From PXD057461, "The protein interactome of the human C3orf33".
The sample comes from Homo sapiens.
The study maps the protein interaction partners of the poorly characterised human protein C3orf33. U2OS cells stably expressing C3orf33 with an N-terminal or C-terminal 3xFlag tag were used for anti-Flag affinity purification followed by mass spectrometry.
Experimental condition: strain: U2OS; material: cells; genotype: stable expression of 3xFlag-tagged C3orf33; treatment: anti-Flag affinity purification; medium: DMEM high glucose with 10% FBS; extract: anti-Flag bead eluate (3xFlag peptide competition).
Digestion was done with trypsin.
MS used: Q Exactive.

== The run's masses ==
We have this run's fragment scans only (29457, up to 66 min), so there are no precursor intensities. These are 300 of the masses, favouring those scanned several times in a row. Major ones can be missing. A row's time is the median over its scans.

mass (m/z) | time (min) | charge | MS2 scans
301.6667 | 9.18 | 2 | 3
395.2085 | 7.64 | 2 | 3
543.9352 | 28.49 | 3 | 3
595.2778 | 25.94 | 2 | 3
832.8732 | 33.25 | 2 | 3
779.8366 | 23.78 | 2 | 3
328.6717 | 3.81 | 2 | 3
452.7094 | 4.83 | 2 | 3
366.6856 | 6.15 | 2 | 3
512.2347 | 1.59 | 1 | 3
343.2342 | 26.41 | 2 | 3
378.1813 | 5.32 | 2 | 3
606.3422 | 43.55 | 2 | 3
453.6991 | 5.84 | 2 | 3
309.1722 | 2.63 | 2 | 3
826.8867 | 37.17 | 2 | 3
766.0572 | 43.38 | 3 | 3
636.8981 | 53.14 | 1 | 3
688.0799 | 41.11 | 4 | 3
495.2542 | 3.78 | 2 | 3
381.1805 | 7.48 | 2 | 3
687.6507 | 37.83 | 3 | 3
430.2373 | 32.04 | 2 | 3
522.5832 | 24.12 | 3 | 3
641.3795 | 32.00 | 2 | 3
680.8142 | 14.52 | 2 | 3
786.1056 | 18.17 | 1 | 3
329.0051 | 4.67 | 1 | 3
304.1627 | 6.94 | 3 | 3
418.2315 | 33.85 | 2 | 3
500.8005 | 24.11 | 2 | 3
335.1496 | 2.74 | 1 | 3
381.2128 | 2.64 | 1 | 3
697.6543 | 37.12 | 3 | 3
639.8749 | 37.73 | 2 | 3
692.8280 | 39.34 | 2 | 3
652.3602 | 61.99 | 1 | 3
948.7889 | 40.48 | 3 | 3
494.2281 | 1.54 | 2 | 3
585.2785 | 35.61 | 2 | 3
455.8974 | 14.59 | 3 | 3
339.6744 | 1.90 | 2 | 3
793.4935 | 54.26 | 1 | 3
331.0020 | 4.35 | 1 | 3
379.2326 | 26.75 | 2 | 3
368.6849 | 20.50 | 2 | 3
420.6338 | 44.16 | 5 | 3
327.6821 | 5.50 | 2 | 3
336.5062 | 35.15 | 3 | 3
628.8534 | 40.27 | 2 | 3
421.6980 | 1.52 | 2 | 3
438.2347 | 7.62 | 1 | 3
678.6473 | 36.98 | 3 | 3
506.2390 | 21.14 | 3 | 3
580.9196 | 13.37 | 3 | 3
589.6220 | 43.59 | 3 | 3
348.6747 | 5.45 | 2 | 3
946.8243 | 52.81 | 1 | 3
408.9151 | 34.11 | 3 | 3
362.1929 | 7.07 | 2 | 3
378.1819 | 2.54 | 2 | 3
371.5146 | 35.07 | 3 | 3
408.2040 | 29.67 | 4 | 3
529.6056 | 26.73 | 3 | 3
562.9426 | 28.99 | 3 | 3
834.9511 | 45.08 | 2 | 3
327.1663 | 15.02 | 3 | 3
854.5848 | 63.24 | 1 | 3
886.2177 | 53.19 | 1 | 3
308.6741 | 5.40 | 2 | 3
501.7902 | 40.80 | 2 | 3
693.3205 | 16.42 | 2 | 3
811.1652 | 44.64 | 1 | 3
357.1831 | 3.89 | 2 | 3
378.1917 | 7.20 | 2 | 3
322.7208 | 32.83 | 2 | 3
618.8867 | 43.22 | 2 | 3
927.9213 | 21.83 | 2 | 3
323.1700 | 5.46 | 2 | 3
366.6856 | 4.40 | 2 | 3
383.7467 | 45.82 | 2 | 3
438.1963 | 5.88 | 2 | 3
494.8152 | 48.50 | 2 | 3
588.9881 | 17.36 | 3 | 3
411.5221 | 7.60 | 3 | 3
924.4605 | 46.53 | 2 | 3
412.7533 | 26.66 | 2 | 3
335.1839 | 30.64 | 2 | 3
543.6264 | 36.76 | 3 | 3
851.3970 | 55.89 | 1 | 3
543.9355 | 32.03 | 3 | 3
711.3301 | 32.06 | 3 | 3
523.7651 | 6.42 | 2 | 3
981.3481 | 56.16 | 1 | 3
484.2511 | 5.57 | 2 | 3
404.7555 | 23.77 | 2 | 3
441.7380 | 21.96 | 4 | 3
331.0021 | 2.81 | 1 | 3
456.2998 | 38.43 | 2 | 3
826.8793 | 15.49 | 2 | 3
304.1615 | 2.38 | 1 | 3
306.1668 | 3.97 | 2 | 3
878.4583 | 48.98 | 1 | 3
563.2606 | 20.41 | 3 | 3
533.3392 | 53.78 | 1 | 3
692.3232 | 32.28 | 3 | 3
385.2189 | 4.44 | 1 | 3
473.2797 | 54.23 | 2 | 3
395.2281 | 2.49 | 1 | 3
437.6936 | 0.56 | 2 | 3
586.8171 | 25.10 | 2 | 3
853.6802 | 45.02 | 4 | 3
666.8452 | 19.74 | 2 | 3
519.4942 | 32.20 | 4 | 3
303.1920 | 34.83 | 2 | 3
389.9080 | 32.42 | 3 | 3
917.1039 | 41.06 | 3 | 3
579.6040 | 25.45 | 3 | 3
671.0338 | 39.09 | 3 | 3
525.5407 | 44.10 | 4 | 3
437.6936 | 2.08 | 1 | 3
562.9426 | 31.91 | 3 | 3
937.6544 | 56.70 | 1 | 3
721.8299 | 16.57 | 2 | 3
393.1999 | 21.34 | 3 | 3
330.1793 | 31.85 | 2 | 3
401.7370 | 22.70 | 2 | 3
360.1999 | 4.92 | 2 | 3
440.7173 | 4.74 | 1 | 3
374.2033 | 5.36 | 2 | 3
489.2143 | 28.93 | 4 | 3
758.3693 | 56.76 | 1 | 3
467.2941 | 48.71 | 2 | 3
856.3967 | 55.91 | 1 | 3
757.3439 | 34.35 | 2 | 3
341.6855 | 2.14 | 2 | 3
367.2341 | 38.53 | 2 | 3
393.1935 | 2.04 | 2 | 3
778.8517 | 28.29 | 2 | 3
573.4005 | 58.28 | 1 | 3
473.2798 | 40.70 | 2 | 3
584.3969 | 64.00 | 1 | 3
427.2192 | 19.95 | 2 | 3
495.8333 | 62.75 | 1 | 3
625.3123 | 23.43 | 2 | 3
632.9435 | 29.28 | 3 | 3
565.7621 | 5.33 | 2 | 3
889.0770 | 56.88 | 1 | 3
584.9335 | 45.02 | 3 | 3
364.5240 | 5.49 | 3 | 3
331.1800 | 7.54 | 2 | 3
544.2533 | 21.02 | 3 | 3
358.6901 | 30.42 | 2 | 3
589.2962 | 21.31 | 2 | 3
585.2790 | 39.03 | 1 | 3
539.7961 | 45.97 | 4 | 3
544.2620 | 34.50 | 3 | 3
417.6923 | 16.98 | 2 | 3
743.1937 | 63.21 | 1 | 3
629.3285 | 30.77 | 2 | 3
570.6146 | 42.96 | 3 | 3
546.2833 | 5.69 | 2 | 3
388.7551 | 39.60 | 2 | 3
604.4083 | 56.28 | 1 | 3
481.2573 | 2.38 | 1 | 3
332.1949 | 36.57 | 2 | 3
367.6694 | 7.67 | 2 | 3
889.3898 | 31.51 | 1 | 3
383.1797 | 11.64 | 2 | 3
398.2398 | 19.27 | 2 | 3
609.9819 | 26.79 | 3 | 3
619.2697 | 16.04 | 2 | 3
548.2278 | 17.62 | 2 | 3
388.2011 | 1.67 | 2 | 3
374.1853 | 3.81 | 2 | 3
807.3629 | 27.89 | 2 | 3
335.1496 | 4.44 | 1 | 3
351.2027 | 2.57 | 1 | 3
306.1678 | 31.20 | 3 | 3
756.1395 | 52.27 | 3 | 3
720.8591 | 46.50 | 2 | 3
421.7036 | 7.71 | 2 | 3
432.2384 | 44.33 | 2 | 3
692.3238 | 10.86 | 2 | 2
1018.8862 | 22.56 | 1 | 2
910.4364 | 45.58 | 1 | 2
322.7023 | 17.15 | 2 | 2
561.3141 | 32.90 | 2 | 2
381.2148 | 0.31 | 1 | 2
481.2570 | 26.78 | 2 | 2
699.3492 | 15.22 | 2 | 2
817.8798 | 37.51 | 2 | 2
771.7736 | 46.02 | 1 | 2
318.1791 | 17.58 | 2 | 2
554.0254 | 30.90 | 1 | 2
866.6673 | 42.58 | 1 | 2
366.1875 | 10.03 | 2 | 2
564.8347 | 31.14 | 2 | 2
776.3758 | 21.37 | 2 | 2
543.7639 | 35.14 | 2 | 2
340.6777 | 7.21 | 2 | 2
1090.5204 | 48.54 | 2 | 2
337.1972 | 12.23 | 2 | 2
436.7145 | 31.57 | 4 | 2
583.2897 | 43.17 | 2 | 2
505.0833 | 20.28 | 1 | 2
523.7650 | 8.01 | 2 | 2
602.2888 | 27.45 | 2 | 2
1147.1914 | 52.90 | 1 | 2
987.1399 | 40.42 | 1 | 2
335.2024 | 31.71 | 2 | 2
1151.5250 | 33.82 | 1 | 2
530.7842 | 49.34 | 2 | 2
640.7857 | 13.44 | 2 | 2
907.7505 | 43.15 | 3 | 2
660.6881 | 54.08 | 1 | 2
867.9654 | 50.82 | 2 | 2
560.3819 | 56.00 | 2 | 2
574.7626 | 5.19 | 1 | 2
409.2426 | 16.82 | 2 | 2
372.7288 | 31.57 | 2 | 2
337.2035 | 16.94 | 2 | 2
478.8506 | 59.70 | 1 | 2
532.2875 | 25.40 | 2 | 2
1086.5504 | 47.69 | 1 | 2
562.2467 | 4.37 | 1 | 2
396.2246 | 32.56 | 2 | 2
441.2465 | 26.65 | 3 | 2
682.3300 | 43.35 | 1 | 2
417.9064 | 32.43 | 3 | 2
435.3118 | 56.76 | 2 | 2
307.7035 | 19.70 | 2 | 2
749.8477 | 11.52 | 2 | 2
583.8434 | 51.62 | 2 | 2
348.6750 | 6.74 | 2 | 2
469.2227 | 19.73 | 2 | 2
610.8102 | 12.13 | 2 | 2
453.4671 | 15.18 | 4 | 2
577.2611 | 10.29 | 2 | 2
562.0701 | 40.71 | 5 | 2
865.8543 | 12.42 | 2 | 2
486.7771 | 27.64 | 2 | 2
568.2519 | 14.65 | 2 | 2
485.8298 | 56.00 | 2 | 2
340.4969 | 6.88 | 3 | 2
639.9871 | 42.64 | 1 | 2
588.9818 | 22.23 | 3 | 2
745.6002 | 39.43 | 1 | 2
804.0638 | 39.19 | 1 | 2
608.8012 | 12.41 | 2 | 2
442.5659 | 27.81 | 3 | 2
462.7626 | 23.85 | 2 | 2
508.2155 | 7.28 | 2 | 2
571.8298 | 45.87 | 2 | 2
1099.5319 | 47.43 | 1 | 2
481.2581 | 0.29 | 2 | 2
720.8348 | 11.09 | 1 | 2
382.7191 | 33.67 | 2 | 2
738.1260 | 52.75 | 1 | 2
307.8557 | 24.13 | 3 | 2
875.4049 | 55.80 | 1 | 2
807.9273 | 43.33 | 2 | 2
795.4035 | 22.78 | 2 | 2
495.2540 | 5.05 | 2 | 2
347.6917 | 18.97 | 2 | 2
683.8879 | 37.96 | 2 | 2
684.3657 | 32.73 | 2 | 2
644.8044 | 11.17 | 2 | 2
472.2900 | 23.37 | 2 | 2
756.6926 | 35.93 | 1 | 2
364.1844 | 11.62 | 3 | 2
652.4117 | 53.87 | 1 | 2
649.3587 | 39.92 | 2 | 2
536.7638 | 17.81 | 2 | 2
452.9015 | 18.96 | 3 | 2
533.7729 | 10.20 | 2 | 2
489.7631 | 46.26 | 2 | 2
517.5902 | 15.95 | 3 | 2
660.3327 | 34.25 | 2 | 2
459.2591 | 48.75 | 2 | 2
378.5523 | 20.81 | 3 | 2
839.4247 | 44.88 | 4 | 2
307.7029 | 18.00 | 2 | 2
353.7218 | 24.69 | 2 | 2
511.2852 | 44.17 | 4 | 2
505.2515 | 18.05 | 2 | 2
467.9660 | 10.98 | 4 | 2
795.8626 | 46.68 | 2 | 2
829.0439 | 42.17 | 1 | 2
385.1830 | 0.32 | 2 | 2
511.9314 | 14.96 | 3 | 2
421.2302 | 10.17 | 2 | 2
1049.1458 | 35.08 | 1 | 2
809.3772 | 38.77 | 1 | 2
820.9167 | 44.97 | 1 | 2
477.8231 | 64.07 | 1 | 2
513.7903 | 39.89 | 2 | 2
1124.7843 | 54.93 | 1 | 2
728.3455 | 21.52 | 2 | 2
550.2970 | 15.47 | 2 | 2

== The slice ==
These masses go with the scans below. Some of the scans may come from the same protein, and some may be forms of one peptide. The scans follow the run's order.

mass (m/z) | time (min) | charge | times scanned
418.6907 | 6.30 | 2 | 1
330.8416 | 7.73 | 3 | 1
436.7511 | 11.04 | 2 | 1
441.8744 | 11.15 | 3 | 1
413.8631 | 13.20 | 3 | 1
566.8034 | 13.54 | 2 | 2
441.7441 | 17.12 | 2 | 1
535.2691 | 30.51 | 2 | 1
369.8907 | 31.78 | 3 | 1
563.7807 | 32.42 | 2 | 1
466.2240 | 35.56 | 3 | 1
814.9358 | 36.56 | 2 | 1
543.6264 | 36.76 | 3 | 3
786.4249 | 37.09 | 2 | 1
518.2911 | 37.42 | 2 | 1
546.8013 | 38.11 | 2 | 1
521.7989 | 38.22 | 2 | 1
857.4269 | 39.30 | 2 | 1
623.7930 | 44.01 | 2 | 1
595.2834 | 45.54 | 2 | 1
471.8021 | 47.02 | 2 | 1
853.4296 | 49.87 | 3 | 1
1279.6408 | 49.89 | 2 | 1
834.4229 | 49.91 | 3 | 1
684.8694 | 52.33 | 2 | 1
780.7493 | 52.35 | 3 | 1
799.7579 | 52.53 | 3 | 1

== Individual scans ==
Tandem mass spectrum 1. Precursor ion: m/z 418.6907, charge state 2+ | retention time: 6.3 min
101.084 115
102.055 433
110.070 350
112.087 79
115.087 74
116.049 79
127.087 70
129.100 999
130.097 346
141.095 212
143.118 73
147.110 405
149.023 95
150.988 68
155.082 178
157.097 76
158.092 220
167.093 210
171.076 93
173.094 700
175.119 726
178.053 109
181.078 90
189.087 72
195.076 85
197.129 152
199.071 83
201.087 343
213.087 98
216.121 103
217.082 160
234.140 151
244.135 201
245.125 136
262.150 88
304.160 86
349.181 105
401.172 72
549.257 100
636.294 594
Matches: {"AESEASSR": "98%"}
From: PHD and RING finger domain-containing protein 1 (PHRF1, Q9P1Y6)
Peaks accounted for:
Imm-E	102.055
Imm-R-NH3	112.087
y1-NH3	158.092
a2	173.094
y1	175.119
b2	201.087
y2-NH3	245.125
y2	262.150
y3	349.181
y5	549.257
y6	636.294

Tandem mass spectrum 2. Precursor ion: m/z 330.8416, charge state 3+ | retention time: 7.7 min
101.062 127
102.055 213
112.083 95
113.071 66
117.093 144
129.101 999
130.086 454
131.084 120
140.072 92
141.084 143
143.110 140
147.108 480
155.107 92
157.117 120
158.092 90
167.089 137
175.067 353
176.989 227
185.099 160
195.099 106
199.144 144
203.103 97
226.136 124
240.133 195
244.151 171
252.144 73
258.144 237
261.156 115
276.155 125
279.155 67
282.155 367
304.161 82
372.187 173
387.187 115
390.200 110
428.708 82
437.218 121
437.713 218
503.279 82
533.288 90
Matches: {"VQTEKEEK": "90%"}
From: Pre-mRNA-processing factor 40 homolog A (PRPF40A, O75400)
Peaks accounted for:
Imm-E	102.055
y1-H2O	129.101
y1-NH3	130.086
y3(2+)	203.103
y2-H2O	258.144
y2	276.155
y3-H2O	387.187
y7-H2O(2+)	437.218
y7-NH3(2+)	437.713
y4	533.288

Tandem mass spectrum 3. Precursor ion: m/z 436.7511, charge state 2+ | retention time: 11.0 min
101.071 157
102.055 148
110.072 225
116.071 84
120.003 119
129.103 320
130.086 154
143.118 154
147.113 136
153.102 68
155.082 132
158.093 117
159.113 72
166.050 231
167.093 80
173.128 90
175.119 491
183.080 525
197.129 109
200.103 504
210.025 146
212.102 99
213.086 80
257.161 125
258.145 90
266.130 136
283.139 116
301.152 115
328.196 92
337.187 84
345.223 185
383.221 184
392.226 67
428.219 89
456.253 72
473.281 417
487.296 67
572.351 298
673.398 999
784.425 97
Matches: {"AQTVQAVR": "99%"}
From: PHD and RING finger domain-containing protein 1 (PHRF1, Q9P1Y6)
Peaks accounted for:
Imm-Q	101.071
y1-NH3	158.093
y1	175.119
b2	200.103
y2-NH3	257.161
b3-H2O	283.139
b3	301.152
y3-NH3	328.196
y3	345.223
y7-H2O(2+)	392.226
y4-NH3	456.253
y4	473.281
y5	572.351
y6	673.398
y7-NH3	784.425

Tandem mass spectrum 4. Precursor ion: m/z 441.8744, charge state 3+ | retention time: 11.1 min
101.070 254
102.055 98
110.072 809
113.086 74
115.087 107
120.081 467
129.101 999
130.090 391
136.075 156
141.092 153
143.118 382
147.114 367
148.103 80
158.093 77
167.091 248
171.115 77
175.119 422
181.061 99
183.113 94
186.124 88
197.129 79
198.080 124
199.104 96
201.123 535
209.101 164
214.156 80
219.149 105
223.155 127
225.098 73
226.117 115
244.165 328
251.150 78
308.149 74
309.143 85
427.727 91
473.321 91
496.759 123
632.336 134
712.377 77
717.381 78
Matches: {"HEVGH[Carbamidomethyl]IDNSMK": "15%", "H[Carbamidomethyl]EVGHIDNSMK": "10%", "[Carbamidomethyl]-HEVGHIDNSMK": "5%", "another sequence or form": "70%"}
These differ only in where the modification sits.
From: Endoplasmic reticulum-Golgi intermediate compartment protein 1 (ERGIC1, Q969X5), if the peptide is right
Fragments explained for the leading candidate:
Imm-E	102.055
Imm-H	110.072
y1-H2O	129.101
y1	147.114
b5(2+)	309.143

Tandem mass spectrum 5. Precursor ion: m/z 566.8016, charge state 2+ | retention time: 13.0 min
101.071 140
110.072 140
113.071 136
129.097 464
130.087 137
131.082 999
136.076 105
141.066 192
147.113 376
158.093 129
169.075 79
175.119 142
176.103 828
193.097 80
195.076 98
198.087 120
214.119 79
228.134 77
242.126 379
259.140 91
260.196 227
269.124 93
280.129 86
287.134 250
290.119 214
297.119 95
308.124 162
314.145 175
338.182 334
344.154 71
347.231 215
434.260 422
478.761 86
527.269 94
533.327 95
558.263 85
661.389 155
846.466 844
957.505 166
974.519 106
Matches: {"[Carbamidomethyl]-TQGQQVSSLK": "90%"}
From: Enhancer of mRNA-decapping protein 3 (EDC3, Q96F86)
Peaks accounted for:
Imm-Q	101.071
y1-NH3	130.087
a1	131.082
y1	147.113
internal-QV	228.134
a2	259.140
y2	260.196
b2-H2O	269.124
b2	287.134
internal-QGQ	314.145
b3	344.154
y3	347.231
y4	434.260
y9-H2O(2+)	478.761
y5	533.327
y6	661.389
y8	846.466
y9-NH3	957.505
y9	974.519

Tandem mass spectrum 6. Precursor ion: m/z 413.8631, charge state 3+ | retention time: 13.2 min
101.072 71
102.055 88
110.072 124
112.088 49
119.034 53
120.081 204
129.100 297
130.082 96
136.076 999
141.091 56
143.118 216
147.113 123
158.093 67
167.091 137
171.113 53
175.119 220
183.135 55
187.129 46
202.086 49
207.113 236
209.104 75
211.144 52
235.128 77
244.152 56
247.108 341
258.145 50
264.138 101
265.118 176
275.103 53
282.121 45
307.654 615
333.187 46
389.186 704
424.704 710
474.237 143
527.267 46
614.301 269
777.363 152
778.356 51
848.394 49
Matches: {"EYVAYSH[Carbamidomethyl]TGR": "90%"}
From: Endoplasmic reticulum-Golgi intermediate compartment protein 1 (ERGIC1, Q969X5)
Peaks accounted for:
a1	102.055
Imm-H	110.072
Imm-R-NH3	112.088
Imm-Y	136.076
internal-VA-CO	143.118
y1-NH3	158.093
internal-VA	171.113
y1	175.119
y4(2+)	264.138
a2	265.118
b2-H2O	275.103
internal-SH[Carbamidomethyl]	282.121
y5(2+)	307.654
y3	333.187
y6(2+)	389.186
y7(2+)	424.704
y8(2+)	474.237
y4	527.267
y5	614.301
y6	777.363
y7	848.394

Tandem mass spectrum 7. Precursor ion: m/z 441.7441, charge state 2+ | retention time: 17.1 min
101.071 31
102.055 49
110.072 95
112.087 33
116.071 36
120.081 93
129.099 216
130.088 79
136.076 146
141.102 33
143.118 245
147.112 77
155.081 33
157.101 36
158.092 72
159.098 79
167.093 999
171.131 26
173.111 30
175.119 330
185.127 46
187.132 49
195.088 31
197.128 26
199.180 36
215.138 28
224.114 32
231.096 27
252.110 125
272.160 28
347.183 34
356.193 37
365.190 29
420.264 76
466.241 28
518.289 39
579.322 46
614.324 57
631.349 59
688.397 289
Matches: {"H[Carbamidomethyl]GLTLER": "70%", "[Carbamidomethyl]-HGLTLER": "20%"}
These differ only in where the modification sits.
From: Enhancer of mRNA-decapping protein 3 (EDC3, Q96F86)
Fragments explained for the leading candidate:
Imm-E	102.055
Imm-H	110.072
Imm-R-NH3	112.087
y1-NH3	158.092
a1	167.093
y1	175.119
internal-LT-H2O	197.128
internal-LT	215.138
a2	224.114
b2	252.110
internal-GLT	272.160
b3-H2O	347.183
b3	365.190
b4	466.241
y4	518.289
b5	579.322
y6	688.397

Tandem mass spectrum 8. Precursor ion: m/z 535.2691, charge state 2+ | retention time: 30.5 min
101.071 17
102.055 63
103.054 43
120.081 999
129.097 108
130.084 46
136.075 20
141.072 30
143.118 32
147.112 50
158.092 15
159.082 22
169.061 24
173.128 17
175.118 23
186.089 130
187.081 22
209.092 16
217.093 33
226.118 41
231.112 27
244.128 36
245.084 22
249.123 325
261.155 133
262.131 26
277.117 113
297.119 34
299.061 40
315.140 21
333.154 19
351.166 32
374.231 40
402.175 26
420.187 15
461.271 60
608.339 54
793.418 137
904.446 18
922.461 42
Matches: {"FEGQFSINK": "99%"}
From: Endoplasmic reticulum-Golgi intermediate compartment protein 1 (ERGIC1, Q969X5)
Peaks accounted for:
Imm-Q	101.071
Imm-E	102.055
Imm-F	120.081
y1-NH3	130.084
y1	147.112
internal-GQ-CO	158.092
internal-GQ	186.089
y2-NH3	244.128
a2	249.123
y2	261.155
b2	277.117
internal-GQF	333.154
internal-GQFS	420.187
y4	461.271
y5	608.339
y7	793.418
y8-H2O	904.446
y8	922.461

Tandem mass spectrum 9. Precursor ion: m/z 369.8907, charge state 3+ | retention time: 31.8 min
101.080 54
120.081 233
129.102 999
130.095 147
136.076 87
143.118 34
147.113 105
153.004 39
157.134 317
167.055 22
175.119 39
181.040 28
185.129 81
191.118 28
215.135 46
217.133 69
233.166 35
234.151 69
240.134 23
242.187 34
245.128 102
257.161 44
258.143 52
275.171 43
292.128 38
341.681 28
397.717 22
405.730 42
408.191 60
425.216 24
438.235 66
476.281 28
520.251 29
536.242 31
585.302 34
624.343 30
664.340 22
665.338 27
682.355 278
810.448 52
Matches: {"LAIKPFYQK": "99%"}
From: PHD and RING finger domain-containing protein 1 (PHRF1, Q9P1Y6)
Peaks accounted for:
Imm-F	120.081
y1-H2O	129.102
Imm-Y	136.076
y1	147.113
a2	157.134
b2	185.129
internal-PF-CO	217.133
internal-IK	242.187
internal-PF	245.128
y2-H2O	257.161
y2-NH3	258.143
y2	275.171
internal-YQ	292.128
y5(2+)	341.681
y6(2+)	405.730
internal-PFY	408.191
y3	438.235
y4	585.302
y5	682.355
y6	810.448

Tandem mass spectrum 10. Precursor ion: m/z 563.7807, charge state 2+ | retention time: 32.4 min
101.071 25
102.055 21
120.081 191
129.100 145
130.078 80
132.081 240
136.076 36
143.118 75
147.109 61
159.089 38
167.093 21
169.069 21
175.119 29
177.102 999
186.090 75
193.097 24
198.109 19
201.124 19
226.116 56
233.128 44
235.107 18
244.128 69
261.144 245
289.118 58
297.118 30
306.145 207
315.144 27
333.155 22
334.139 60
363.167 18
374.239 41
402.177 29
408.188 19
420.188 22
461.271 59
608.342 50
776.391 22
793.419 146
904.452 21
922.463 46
Compared with scan 8, this peptide measures about 57.02 Da heavier. The peaks in common include that scan's y4, y5, y7 and y8. Moved by the same mass: scan 8's b2 to 334.139.
Matches: {"[Carbamidomethyl]-FEGQFSINK": "85%", "another sequence or form": "15%"}
From: Endoplasmic reticulum-Golgi intermediate compartment protein 1 (ERGIC1, Q969X5)
Peaks accounted for:
Imm-Q	101.071
Imm-E	102.055
Imm-F	120.081
a1	177.102
internal-SI	201.124
internal-FS	235.107
y2-NH3	244.128
a2	306.145
internal-GQF	333.155
b2	334.139
a3	363.167
y3	374.239
internal-GQFS	420.188
y4	461.271
y5	608.342
y7-NH3	776.391
y7	793.419
y8-H2O	904.452
y8	922.463

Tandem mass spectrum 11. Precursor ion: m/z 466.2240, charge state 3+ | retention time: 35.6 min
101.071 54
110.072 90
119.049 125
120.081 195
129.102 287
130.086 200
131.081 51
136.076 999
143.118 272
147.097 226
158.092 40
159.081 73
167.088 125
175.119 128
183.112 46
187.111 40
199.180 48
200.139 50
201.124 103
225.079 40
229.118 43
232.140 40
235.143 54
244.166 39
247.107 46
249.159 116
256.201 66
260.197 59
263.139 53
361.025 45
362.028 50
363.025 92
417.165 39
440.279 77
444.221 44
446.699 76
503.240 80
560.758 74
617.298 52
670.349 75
Matches: {"YLDLH[Carbamidomethyl]DC[Carbamidomethyl]YLK": "65%", "YLDLHD[Carbamidomethyl]C[Carbamidomethyl]YLK": "5%", "another sequence or form": "30%"}
These differ only in where the modification sits.
From: Splicing factor 3A subunit 3 (SF3A3, Q12874), if the peptide is right
Fragments explained for the leading candidate:
Imm-H	110.072
y1-H2O	129.102
y1-NH3	130.086
Imm-Y	136.076
a2	249.159
y2	260.197
y6(2+)	446.699
y7(2+)	503.240
y8(2+)	560.758
y9(2+)	617.298

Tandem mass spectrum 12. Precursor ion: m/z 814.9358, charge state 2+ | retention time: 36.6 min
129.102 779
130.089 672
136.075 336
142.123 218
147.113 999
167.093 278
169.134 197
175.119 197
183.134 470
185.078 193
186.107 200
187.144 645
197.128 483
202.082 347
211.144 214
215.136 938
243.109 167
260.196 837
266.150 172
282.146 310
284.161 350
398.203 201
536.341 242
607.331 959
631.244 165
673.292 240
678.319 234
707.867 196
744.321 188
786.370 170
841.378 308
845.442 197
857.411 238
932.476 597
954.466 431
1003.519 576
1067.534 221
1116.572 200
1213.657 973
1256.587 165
Matches: {"LTSNPLASH[Carbamidomethyl]DYILK": "65%", "LTSNPLASHD[Carbamidomethyl]YILK": "5%", "another sequence or form": "30%"}
These differ only in where the modification sits.
From: Endoplasmic reticulum-Golgi intermediate compartment protein 1 (ERGIC1, Q969X5), if the peptide is right
Fragments explained for the leading candidate:
y1-H2O	129.102
y1-NH3	130.089
Imm-Y	136.075
y1	147.113
a2	187.144
b2-H2O	197.128
internal-SN	202.082
internal-PL	211.144
b2	215.136
y2	260.196
b3-H2O	284.161
b4-H2O	398.203
y4	536.341
y10(2+)	607.331
internal-PLASH[Carbamidomethyl]D	678.319
y12(2+)	707.867
y6	845.442
y7	932.476
y8	1003.519
y10	1213.657
b11	1256.587

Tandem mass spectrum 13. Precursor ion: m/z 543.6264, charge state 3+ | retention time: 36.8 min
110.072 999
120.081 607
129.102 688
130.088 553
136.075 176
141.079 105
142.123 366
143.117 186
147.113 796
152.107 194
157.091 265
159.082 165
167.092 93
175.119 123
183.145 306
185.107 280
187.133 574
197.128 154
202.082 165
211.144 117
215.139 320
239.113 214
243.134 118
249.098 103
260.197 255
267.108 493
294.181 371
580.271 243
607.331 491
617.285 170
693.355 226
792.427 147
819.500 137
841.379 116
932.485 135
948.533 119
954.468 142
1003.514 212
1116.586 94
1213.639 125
Matches: {"LTSNPLASH[Carbamidomethyl]DYILK": "65%", "LTSNPLASHD[Carbamidomethyl]YILK": "5%", "another sequence or form": "30%"}
These differ only in where the modification sits.
From: Endoplasmic reticulum-Golgi intermediate compartment protein 1 (ERGIC1, Q969X5), if the peptide is right
Fragments explained for the leading candidate:
Imm-H	110.072
y1-H2O	129.102
y1-NH3	130.088
Imm-Y	136.075
y1	147.113
b2-H2O	197.128
b2	215.139
y2	260.197
y10(2+)	607.331
y7	932.485
y8	1003.514
y9	1116.586
y10	1213.639

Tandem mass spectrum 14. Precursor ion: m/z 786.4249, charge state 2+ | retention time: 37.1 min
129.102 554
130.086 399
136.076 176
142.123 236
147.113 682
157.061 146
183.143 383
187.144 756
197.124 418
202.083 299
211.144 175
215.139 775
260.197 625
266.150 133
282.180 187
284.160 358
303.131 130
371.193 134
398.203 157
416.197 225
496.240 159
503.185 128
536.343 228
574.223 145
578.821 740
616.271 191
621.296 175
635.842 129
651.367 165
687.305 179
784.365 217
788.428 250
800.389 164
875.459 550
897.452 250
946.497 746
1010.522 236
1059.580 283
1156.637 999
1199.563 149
Matches: {"LTSNPLASHDYILK": "99%"}
From: Endoplasmic reticulum-Golgi intermediate compartment protein 1 (ERGIC1, Q969X5)
Peaks accounted for:
y1-H2O	129.102
y1-NH3	130.086
Imm-Y	136.076
y1	147.113
a2	187.144
internal-SN	202.083
internal-PL	211.144
b2	215.139
y2	260.197
internal-PLA	282.180
b3-H2O	284.160
internal-TSN	303.131
b4-H2O	398.203
b5-NH3	496.240
internal-SHDY	503.185
y4	536.343
y10(2+)	578.821
internal-PLASHD	621.296
y11(2+)	635.842
y5	651.367
y6	788.428
y7	875.459
y8	946.497
y9	1059.580
y10	1156.637
b11	1199.563

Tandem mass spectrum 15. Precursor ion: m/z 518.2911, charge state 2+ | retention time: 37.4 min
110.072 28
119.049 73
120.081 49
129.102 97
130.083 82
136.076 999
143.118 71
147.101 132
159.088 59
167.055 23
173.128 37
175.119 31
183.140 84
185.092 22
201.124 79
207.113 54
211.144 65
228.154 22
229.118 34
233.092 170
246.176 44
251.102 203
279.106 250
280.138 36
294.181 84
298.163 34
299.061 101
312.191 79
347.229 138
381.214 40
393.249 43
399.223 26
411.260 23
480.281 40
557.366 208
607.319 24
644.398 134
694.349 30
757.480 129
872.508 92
Matches: {"YDLSPITVK": "99%"}
From: Endoplasmic reticulum-Golgi intermediate compartment protein 1 (ERGIC1, Q969X5)
Peaks accounted for:
y1-H2O	129.102
Imm-Y	136.076
internal-LS-CO	173.128
internal-SP	185.092
internal-LS	201.124
internal-PI	211.144
internal-DL	229.118
a2	251.102
internal-PIT-H2O	294.181
internal-PIT	312.191
y3	347.229
internal-SPIT	399.223
internal-LSPI	411.260
y5	557.366
y6	644.398
y7	757.480
y8	872.508

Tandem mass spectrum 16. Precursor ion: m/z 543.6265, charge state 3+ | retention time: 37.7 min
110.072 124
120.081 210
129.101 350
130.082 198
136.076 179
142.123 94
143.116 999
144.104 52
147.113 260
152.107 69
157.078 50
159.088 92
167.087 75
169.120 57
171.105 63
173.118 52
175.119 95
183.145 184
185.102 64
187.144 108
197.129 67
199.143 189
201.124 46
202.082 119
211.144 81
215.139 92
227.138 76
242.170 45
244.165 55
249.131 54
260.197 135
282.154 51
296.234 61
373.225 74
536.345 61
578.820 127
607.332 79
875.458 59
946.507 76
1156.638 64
Matches: unknown

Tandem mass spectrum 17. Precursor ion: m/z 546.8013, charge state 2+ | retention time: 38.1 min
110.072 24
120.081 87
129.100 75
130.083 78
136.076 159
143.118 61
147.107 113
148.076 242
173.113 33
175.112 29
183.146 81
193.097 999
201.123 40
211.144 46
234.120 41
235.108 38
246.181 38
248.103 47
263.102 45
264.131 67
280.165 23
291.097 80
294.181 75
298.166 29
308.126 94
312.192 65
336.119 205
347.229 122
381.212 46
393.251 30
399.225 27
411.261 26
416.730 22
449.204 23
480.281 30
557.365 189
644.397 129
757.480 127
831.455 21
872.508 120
Relative to scan 15, the neutral mass is about 57.02 Da heavier. Recurring here: scan 15's y3, y5, y6, y7 and y8.
Matches: {"[Carbamidomethyl]-YDLSPITVK": "85%", "another sequence or form": "15%"}
From: Endoplasmic reticulum-Golgi intermediate compartment protein 1 (ERGIC1, Q969X5)
Peaks accounted for:
Imm-Y	136.076
a1	193.097
internal-LS	201.123
internal-PI	211.144
y2	246.181
internal-PIT-H2O	294.181
a2	308.126
internal-PIT	312.192
b2	336.119
y3	347.229
internal-SPIT	399.225
internal-LSPI	411.261
b3	449.204
y5	557.365
y6	644.397
y7	757.480
y8	872.508

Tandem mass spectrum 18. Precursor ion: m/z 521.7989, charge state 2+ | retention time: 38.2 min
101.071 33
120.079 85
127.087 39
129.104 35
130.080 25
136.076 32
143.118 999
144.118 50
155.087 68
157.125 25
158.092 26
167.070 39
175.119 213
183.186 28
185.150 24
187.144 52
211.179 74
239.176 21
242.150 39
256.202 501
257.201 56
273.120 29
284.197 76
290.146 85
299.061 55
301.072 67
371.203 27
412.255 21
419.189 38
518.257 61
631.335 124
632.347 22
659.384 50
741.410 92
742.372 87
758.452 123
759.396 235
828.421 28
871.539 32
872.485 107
Matches: {"[Carbamidomethyl]-LLQLVEDR": "90%"}
From: Probable ATP-dependent RNA helicase DDX5 (DDX5, P17844)
Peaks accounted for:
Imm-Q	101.071
a1	143.118
y1-NH3	158.092
y1	175.119
internal-LQ	242.150
a2	256.202
y2-NH3	273.120
b2	284.197
y2	290.146
b3	412.255
y3	419.189
y4	518.257
y5	631.335
y6-NH3	742.372
y6	759.396
y7	872.485

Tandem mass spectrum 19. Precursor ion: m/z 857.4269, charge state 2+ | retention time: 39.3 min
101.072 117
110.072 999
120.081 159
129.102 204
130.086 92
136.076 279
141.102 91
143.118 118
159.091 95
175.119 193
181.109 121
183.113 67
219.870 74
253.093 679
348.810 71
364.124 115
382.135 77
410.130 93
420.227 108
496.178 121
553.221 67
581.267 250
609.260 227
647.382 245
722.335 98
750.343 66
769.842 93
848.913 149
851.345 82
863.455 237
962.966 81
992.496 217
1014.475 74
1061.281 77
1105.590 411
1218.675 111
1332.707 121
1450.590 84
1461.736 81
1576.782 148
Matches: {"HDENILESEPIVYR": "99%"}
From: Enhancer of mRNA-decapping protein 3 (EDC3, Q96F86)
Peaks accounted for:
Imm-H	110.072
Imm-Y	136.076
y1	175.119
b2	253.093
b3-H2O	364.124
b3	382.135
y3-NH3	420.227
b4	496.178
a5	581.267
b5	609.260
y5	647.382
b6	722.335
prec-NH3(2+)	848.913
y7	863.455
y8	992.496
y9	1105.590
y10	1218.675
y11	1332.707
y12	1461.736
y13	1576.782

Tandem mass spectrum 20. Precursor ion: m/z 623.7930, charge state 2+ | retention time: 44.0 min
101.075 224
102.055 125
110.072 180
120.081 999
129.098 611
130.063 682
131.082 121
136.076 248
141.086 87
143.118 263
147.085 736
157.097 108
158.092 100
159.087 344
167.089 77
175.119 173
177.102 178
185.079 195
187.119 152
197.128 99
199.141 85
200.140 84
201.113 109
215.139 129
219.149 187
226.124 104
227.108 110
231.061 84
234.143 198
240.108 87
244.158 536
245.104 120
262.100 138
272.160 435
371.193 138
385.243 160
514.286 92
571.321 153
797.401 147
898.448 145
Matches: not identified

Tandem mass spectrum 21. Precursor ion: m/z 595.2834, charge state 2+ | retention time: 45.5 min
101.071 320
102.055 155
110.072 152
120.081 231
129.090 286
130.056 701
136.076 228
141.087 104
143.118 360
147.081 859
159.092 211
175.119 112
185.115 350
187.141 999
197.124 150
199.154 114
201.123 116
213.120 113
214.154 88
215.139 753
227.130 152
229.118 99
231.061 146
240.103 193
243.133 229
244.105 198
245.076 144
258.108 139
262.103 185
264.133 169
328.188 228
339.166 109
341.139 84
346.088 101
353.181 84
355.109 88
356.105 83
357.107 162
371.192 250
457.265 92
Matches: {"TLLEQLDDDQ": "90%"}
From: Pre-mRNA-processing factor 40 homolog A (PRPF40A, O75400)
Peaks accounted for:
Imm-Q	101.071
Imm-E	102.055
a2	187.141
b2	215.139
y2-NH3	245.076
y2	262.103
internal-DDD	346.088
internal-LEQ-H2O	353.181
internal-LEQ	371.192
b4	457.265

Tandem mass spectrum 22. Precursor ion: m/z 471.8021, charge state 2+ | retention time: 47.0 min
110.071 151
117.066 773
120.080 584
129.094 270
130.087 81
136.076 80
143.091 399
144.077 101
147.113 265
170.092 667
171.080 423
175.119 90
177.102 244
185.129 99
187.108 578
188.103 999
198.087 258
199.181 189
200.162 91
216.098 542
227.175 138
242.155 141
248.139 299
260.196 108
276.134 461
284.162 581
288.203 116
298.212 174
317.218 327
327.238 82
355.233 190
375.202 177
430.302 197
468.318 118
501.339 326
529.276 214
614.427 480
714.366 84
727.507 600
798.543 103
Matches: {"[Carbamidomethyl]-SALLALGLK": "85%", "another sequence or form": "15%"}
From: Splicing factor 3A subunit 3 (SF3A3, Q12874)
Peaks accounted for:
a1	117.066
y1-NH3	130.087
y1	147.113
internal-AL	185.129
a2	188.103
b2-H2O	198.087
internal-LL-CO	199.181
b2	216.098
internal-LL	227.175
y2	260.196
internal-ALL	298.212
y3	317.218
internal-LALG	355.233
y4	430.302
y5	501.339
y6	614.427
y7	727.507
y8	798.543

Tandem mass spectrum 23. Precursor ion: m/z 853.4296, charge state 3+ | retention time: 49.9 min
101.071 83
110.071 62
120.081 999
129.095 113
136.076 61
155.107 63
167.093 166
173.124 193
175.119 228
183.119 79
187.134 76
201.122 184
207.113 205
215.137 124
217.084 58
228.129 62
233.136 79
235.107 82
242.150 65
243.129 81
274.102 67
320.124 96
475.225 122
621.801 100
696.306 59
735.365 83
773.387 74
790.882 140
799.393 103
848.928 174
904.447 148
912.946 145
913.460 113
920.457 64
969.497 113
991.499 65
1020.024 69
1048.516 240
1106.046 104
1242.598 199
Matches: {"LSFGDTLQVQNIH[Carbamidomethyl]GAFNALGGADR": "90%"}
From: Endoplasmic reticulum-Golgi intermediate compartment protein 1 (ERGIC1, Q969X5)
Peaks accounted for:
Imm-Q	101.071
Imm-H	110.071
Imm-F	120.081
y1	175.119
b2	201.122
internal-SF-CO	207.113
internal-TL	215.137
internal-DT	217.084
internal-SF	235.107
internal-LQ	242.150
internal-GDT	274.102
internal-FGD	320.124
y5	475.225
y12(2+)	621.801
y14(2+)	735.365
y8	773.387
y15-NH3(2+)	790.882
y15(2+)	799.393
y16(2+)	848.928
y17-NH3(2+)	904.447
y9	920.457
y18(2+)	969.497
y10	991.499
y19(2+)	1020.024
y11	1048.516
y21(2+)	1106.046
y12	1242.598

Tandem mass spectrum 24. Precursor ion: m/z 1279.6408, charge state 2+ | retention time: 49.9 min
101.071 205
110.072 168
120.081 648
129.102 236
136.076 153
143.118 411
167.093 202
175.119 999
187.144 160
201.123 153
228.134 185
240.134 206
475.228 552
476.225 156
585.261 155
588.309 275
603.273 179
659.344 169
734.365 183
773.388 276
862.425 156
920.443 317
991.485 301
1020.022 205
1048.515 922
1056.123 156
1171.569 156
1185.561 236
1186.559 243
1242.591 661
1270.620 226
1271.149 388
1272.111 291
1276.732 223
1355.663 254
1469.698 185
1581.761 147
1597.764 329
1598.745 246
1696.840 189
Same neutral mass as scan 23, in a different charge state and at about the same time. Shared peaks include scan 23's y1, y5, y8, y9, y10, y11, y12 and y19(2+).
Matches: {"LSFGDTLQVQNIH[Carbamidomethyl]GAFNALGGADR": "75%", "another sequence or form": "25%"}
From: Endoplasmic reticulum-Golgi intermediate compartment protein 1 (ERGIC1, Q969X5), if the peptide is right
Peaks accounted for:
Imm-Q	101.071
Imm-H	110.072
Imm-F	120.081
y1	175.119
b2	201.123
internal-QV	228.134
y5	475.228
y6	588.309
b6-H2O	603.273
y7	659.344
b7	734.365
y8	773.388
b8	862.425
y9	920.443
y10	991.485
y19(2+)	1020.022
y11	1048.515
b11-H2O	1185.561
b11-NH3	1186.559
y12	1242.591
prec-H2O(2+)	1270.620
prec-NH3(2+)	1271.149
y13	1355.663
y14	1469.698
y15	1597.764
y16	1696.840

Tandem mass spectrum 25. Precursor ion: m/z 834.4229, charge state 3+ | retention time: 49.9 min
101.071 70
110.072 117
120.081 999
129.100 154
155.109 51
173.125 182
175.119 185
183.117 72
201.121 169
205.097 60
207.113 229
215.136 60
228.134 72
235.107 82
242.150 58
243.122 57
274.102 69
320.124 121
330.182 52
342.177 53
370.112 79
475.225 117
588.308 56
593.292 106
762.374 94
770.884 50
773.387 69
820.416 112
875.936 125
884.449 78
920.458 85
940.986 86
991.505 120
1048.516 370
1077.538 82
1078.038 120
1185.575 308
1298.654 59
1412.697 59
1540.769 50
Against scan 23, this peptide measures about 57.02 Da lighter. The peaks in common include that scan's b2, y1, y5, y8, y9, y10 and y11. Moved by the same mass, divided by the ion's charge: that scan's y12 to 1185.575, y12(2+) to 593.292, y15(2+) to 770.884, y16(2+) to 820.416, y18(2+) to 940.986.
Matches: {"LSFGDTLQVQNIHGAFNALGGADR": "99%"}
From: Endoplasmic reticulum-Golgi intermediate compartment protein 1 (ERGIC1, Q969X5)
Peaks accounted for:
Imm-Q	101.071
Imm-H	110.072
Imm-F	120.081
a2	173.125
y1	175.119
b2	201.121
internal-FG	205.097
internal-SF-CO	207.113
internal-QV	228.134
internal-SF	235.107
internal-LQ	242.150
internal-GDT	274.102
internal-FGD	320.124
internal-VQN	342.177
y5	475.225
y6	588.308
y12(2+)	593.292
y15-NH3(2+)	762.374
y15(2+)	770.884
y8	773.387
y16(2+)	820.416
y17-NH3(2+)	875.936
y17(2+)	884.449
y9	920.458
y18(2+)	940.986
y10	991.505
y11	1048.516
y21(2+)	1077.538
y21(2+) 13C	1078.038
y12	1185.575
y13	1298.654
y14	1412.697
y15	1540.769

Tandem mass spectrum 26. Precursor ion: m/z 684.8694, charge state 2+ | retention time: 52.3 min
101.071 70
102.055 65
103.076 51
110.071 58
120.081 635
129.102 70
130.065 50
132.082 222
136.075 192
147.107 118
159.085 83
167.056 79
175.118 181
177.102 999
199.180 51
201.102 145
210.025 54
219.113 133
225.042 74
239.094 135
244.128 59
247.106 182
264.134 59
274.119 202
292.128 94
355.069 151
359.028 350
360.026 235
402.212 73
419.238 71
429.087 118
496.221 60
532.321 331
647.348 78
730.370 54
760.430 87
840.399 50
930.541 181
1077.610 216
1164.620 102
Matches: {"[Carbamidomethyl]-FSFGLLDLPFR": "75%", "another sequence or form": "25%"}
From: Structural maintenance of chromosomes flexible hinge domain-containing protein 1 (SMCHD1, A6NHR9), if the peptide is right
Peaks accounted for:
Imm-F	120.081
y1	175.118
a1	177.102
a2	264.134
b2-H2O	274.119
b2	292.128
y3-NH3	402.212
y3	419.238
b4	496.221
y4	532.321
y5	647.348
y6	760.430
y8	930.541
y9	1077.610

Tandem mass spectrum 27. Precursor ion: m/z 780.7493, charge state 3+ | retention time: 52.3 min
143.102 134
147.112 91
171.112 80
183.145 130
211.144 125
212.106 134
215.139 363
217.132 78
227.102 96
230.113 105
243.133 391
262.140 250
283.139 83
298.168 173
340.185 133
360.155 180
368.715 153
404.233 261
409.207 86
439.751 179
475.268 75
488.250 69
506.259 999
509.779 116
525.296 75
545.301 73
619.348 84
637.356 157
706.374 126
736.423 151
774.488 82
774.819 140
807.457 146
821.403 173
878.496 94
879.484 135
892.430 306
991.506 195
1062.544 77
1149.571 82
Matches: {"IEPLSPELVAAASAVADSLPFDK": "99%"}
From: Small ribosomal subunit protein mS31 (MRPS31, Q92665)
Peaks accounted for:
y1	147.112
internal-VA	171.112
internal-PL	211.144
a2	215.139
internal-EP	227.102
internal-AAS	230.113
b2	243.133
y2	262.140
b3	340.185
internal-PFD	360.155
y3	409.207
y4-H2O	488.250
y4	506.259
y5	619.348
b6	637.356
y6	706.374
y7	821.403
b8	879.484
y8	892.430
y9	991.506
y10	1062.544
y11	1149.571

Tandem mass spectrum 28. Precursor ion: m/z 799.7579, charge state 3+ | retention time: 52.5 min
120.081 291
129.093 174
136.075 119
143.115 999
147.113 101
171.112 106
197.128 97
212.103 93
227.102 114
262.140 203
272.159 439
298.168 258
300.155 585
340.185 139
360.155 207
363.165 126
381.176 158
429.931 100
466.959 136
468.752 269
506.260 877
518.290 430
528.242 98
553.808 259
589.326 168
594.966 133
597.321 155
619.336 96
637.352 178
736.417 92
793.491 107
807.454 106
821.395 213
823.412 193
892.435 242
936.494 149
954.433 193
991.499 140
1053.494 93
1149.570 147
Relative to scan 27, the neutral mass is about 57.03 Da heavier. The peaks in common include that scan's y1, y2, y4, y5, y7, y8, y9 and y11. Shifted by that mass: scan 27's b2 to 300.155, b8 to 936.494.
Matches: {"[Carbamidomethyl]-IEPLSPELVAAASAVADSLPFDK": "75%", "IE[Carbamidomethyl]PLSPELVAAASAVADSLPFDK": "10%", "another sequence or form": "15%"}
These differ only in where the modification sits.
From: Small ribosomal subunit protein mS31 (MRPS31, Q92665)
Fragments explained for the leading candidate:
Imm-F	120.081
a1	143.115
y1	147.113
b1	171.112
internal-EP	227.102
y2	262.140
a2	272.159
b2	300.155
internal-EPL	340.185
internal-PFD	360.155
y4	506.260
b5	597.321
y5	619.336
internal-PLSPEL	637.352
y7	821.395
b7	823.412
y8	892.435
b8	936.494
y9	991.499
y11	1149.570

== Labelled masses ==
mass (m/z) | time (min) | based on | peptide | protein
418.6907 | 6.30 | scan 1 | AESEASSR | PHRF1
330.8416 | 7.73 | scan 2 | VQTEKEEK | PRPF40A
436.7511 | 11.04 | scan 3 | AQTVQAVR | PHRF1
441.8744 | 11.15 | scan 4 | HEVGH[Carbamidomethyl]IDNSMK (only a guess) | ERGIC1, if the peptide is right
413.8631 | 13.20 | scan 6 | EYVAYSH[Carbamidomethyl]TGR | ERGIC1
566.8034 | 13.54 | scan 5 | [Carbamidomethyl]-TQGQQVSSLK | EDC3
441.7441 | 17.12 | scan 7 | H[Carbamidomethyl]GLTLER (site uncertain) | EDC3
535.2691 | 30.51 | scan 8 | FEGQFSINK | ERGIC1
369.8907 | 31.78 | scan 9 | LAIKPFYQK | PHRF1
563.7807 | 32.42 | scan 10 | [Carbamidomethyl]-FEGQFSINK | ERGIC1
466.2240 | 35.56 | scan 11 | YLDLH[Carbamidomethyl]DC[Carbamidomethyl]YLK (uncertain) | SF3A3, if the peptide is right
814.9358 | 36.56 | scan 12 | LTSNPLASH[Carbamidomethyl]DYILK (uncertain) | ERGIC1, if the peptide is right
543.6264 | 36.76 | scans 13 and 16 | LTSNPLASH[Carbamidomethyl]DYILK (uncertain) | ERGIC1, if the peptide is right
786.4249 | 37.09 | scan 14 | LTSNPLASHDYILK | ERGIC1
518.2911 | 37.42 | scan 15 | YDLSPITVK | ERGIC1
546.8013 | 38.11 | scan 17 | [Carbamidomethyl]-YDLSPITVK | ERGIC1
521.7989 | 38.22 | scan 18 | [Carbamidomethyl]-LLQLVEDR | DDX5
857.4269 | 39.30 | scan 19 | HDENILESEPIVYR | EDC3
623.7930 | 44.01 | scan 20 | unlabelled | -
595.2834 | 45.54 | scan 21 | TLLEQLDDDQ | PRPF40A
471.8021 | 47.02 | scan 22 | [Carbamidomethyl]-SALLALGLK | SF3A3
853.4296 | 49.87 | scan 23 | LSFGDTLQVQNIH[Carbamidomethyl]GAFNALGGADR | ERGIC1
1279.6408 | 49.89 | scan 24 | LSFGDTLQVQNIH[Carbamidomethyl]GAFNALGGADR (uncertain) | ERGIC1, if the peptide is right
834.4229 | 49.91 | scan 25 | LSFGDTLQVQNIHGAFNALGGADR | ERGIC1
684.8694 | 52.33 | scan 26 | [Carbamidomethyl]-FSFGLLDLPFR (uncertain) | SMCHD1, if the peptide is right
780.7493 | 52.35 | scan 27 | IEPLSPELVAAASAVADSLPFDK | MRPS31
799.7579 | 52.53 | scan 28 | [Carbamidomethyl]-IEPLSPELVAAASAVADSLPFDK (site uncertain) | MRPS31

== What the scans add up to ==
- Scans 1, 3 and 9: 3 peptides of PHD and RING finger domain-containing protein 1 (PHRF1, Q9P1Y6). These scans cover residues 729-736, 870-877 and 1576-1584 of its 1649 residues.
- Scans 2 and 21: 2 peptides of Pre-mRNA-processing factor 40 homolog A (PRPF40A, O75400). These scans cover residues 446-453 and 948-957 of its 957 residues.
- Scans 5, 7 and 19: 3 peptides of Enhancer of mRNA-decapping protein 3 (EDC3, Q96F86). These scans cover residues 246-259, 297-303 and 388-397 of its 508 residues.
- Scans 6, 8, 10, 14, 15, 17, 23 and 25: 5 peptides of Endoplasmic reticulum-Golgi intermediate compartment protein 1 (ERGIC1, Q969X5). These scans cover residues 117-125, 153-190, 215-224 and 233-241 of its 290 residues. Scans 4, 12, 13 and 24 may belong here too.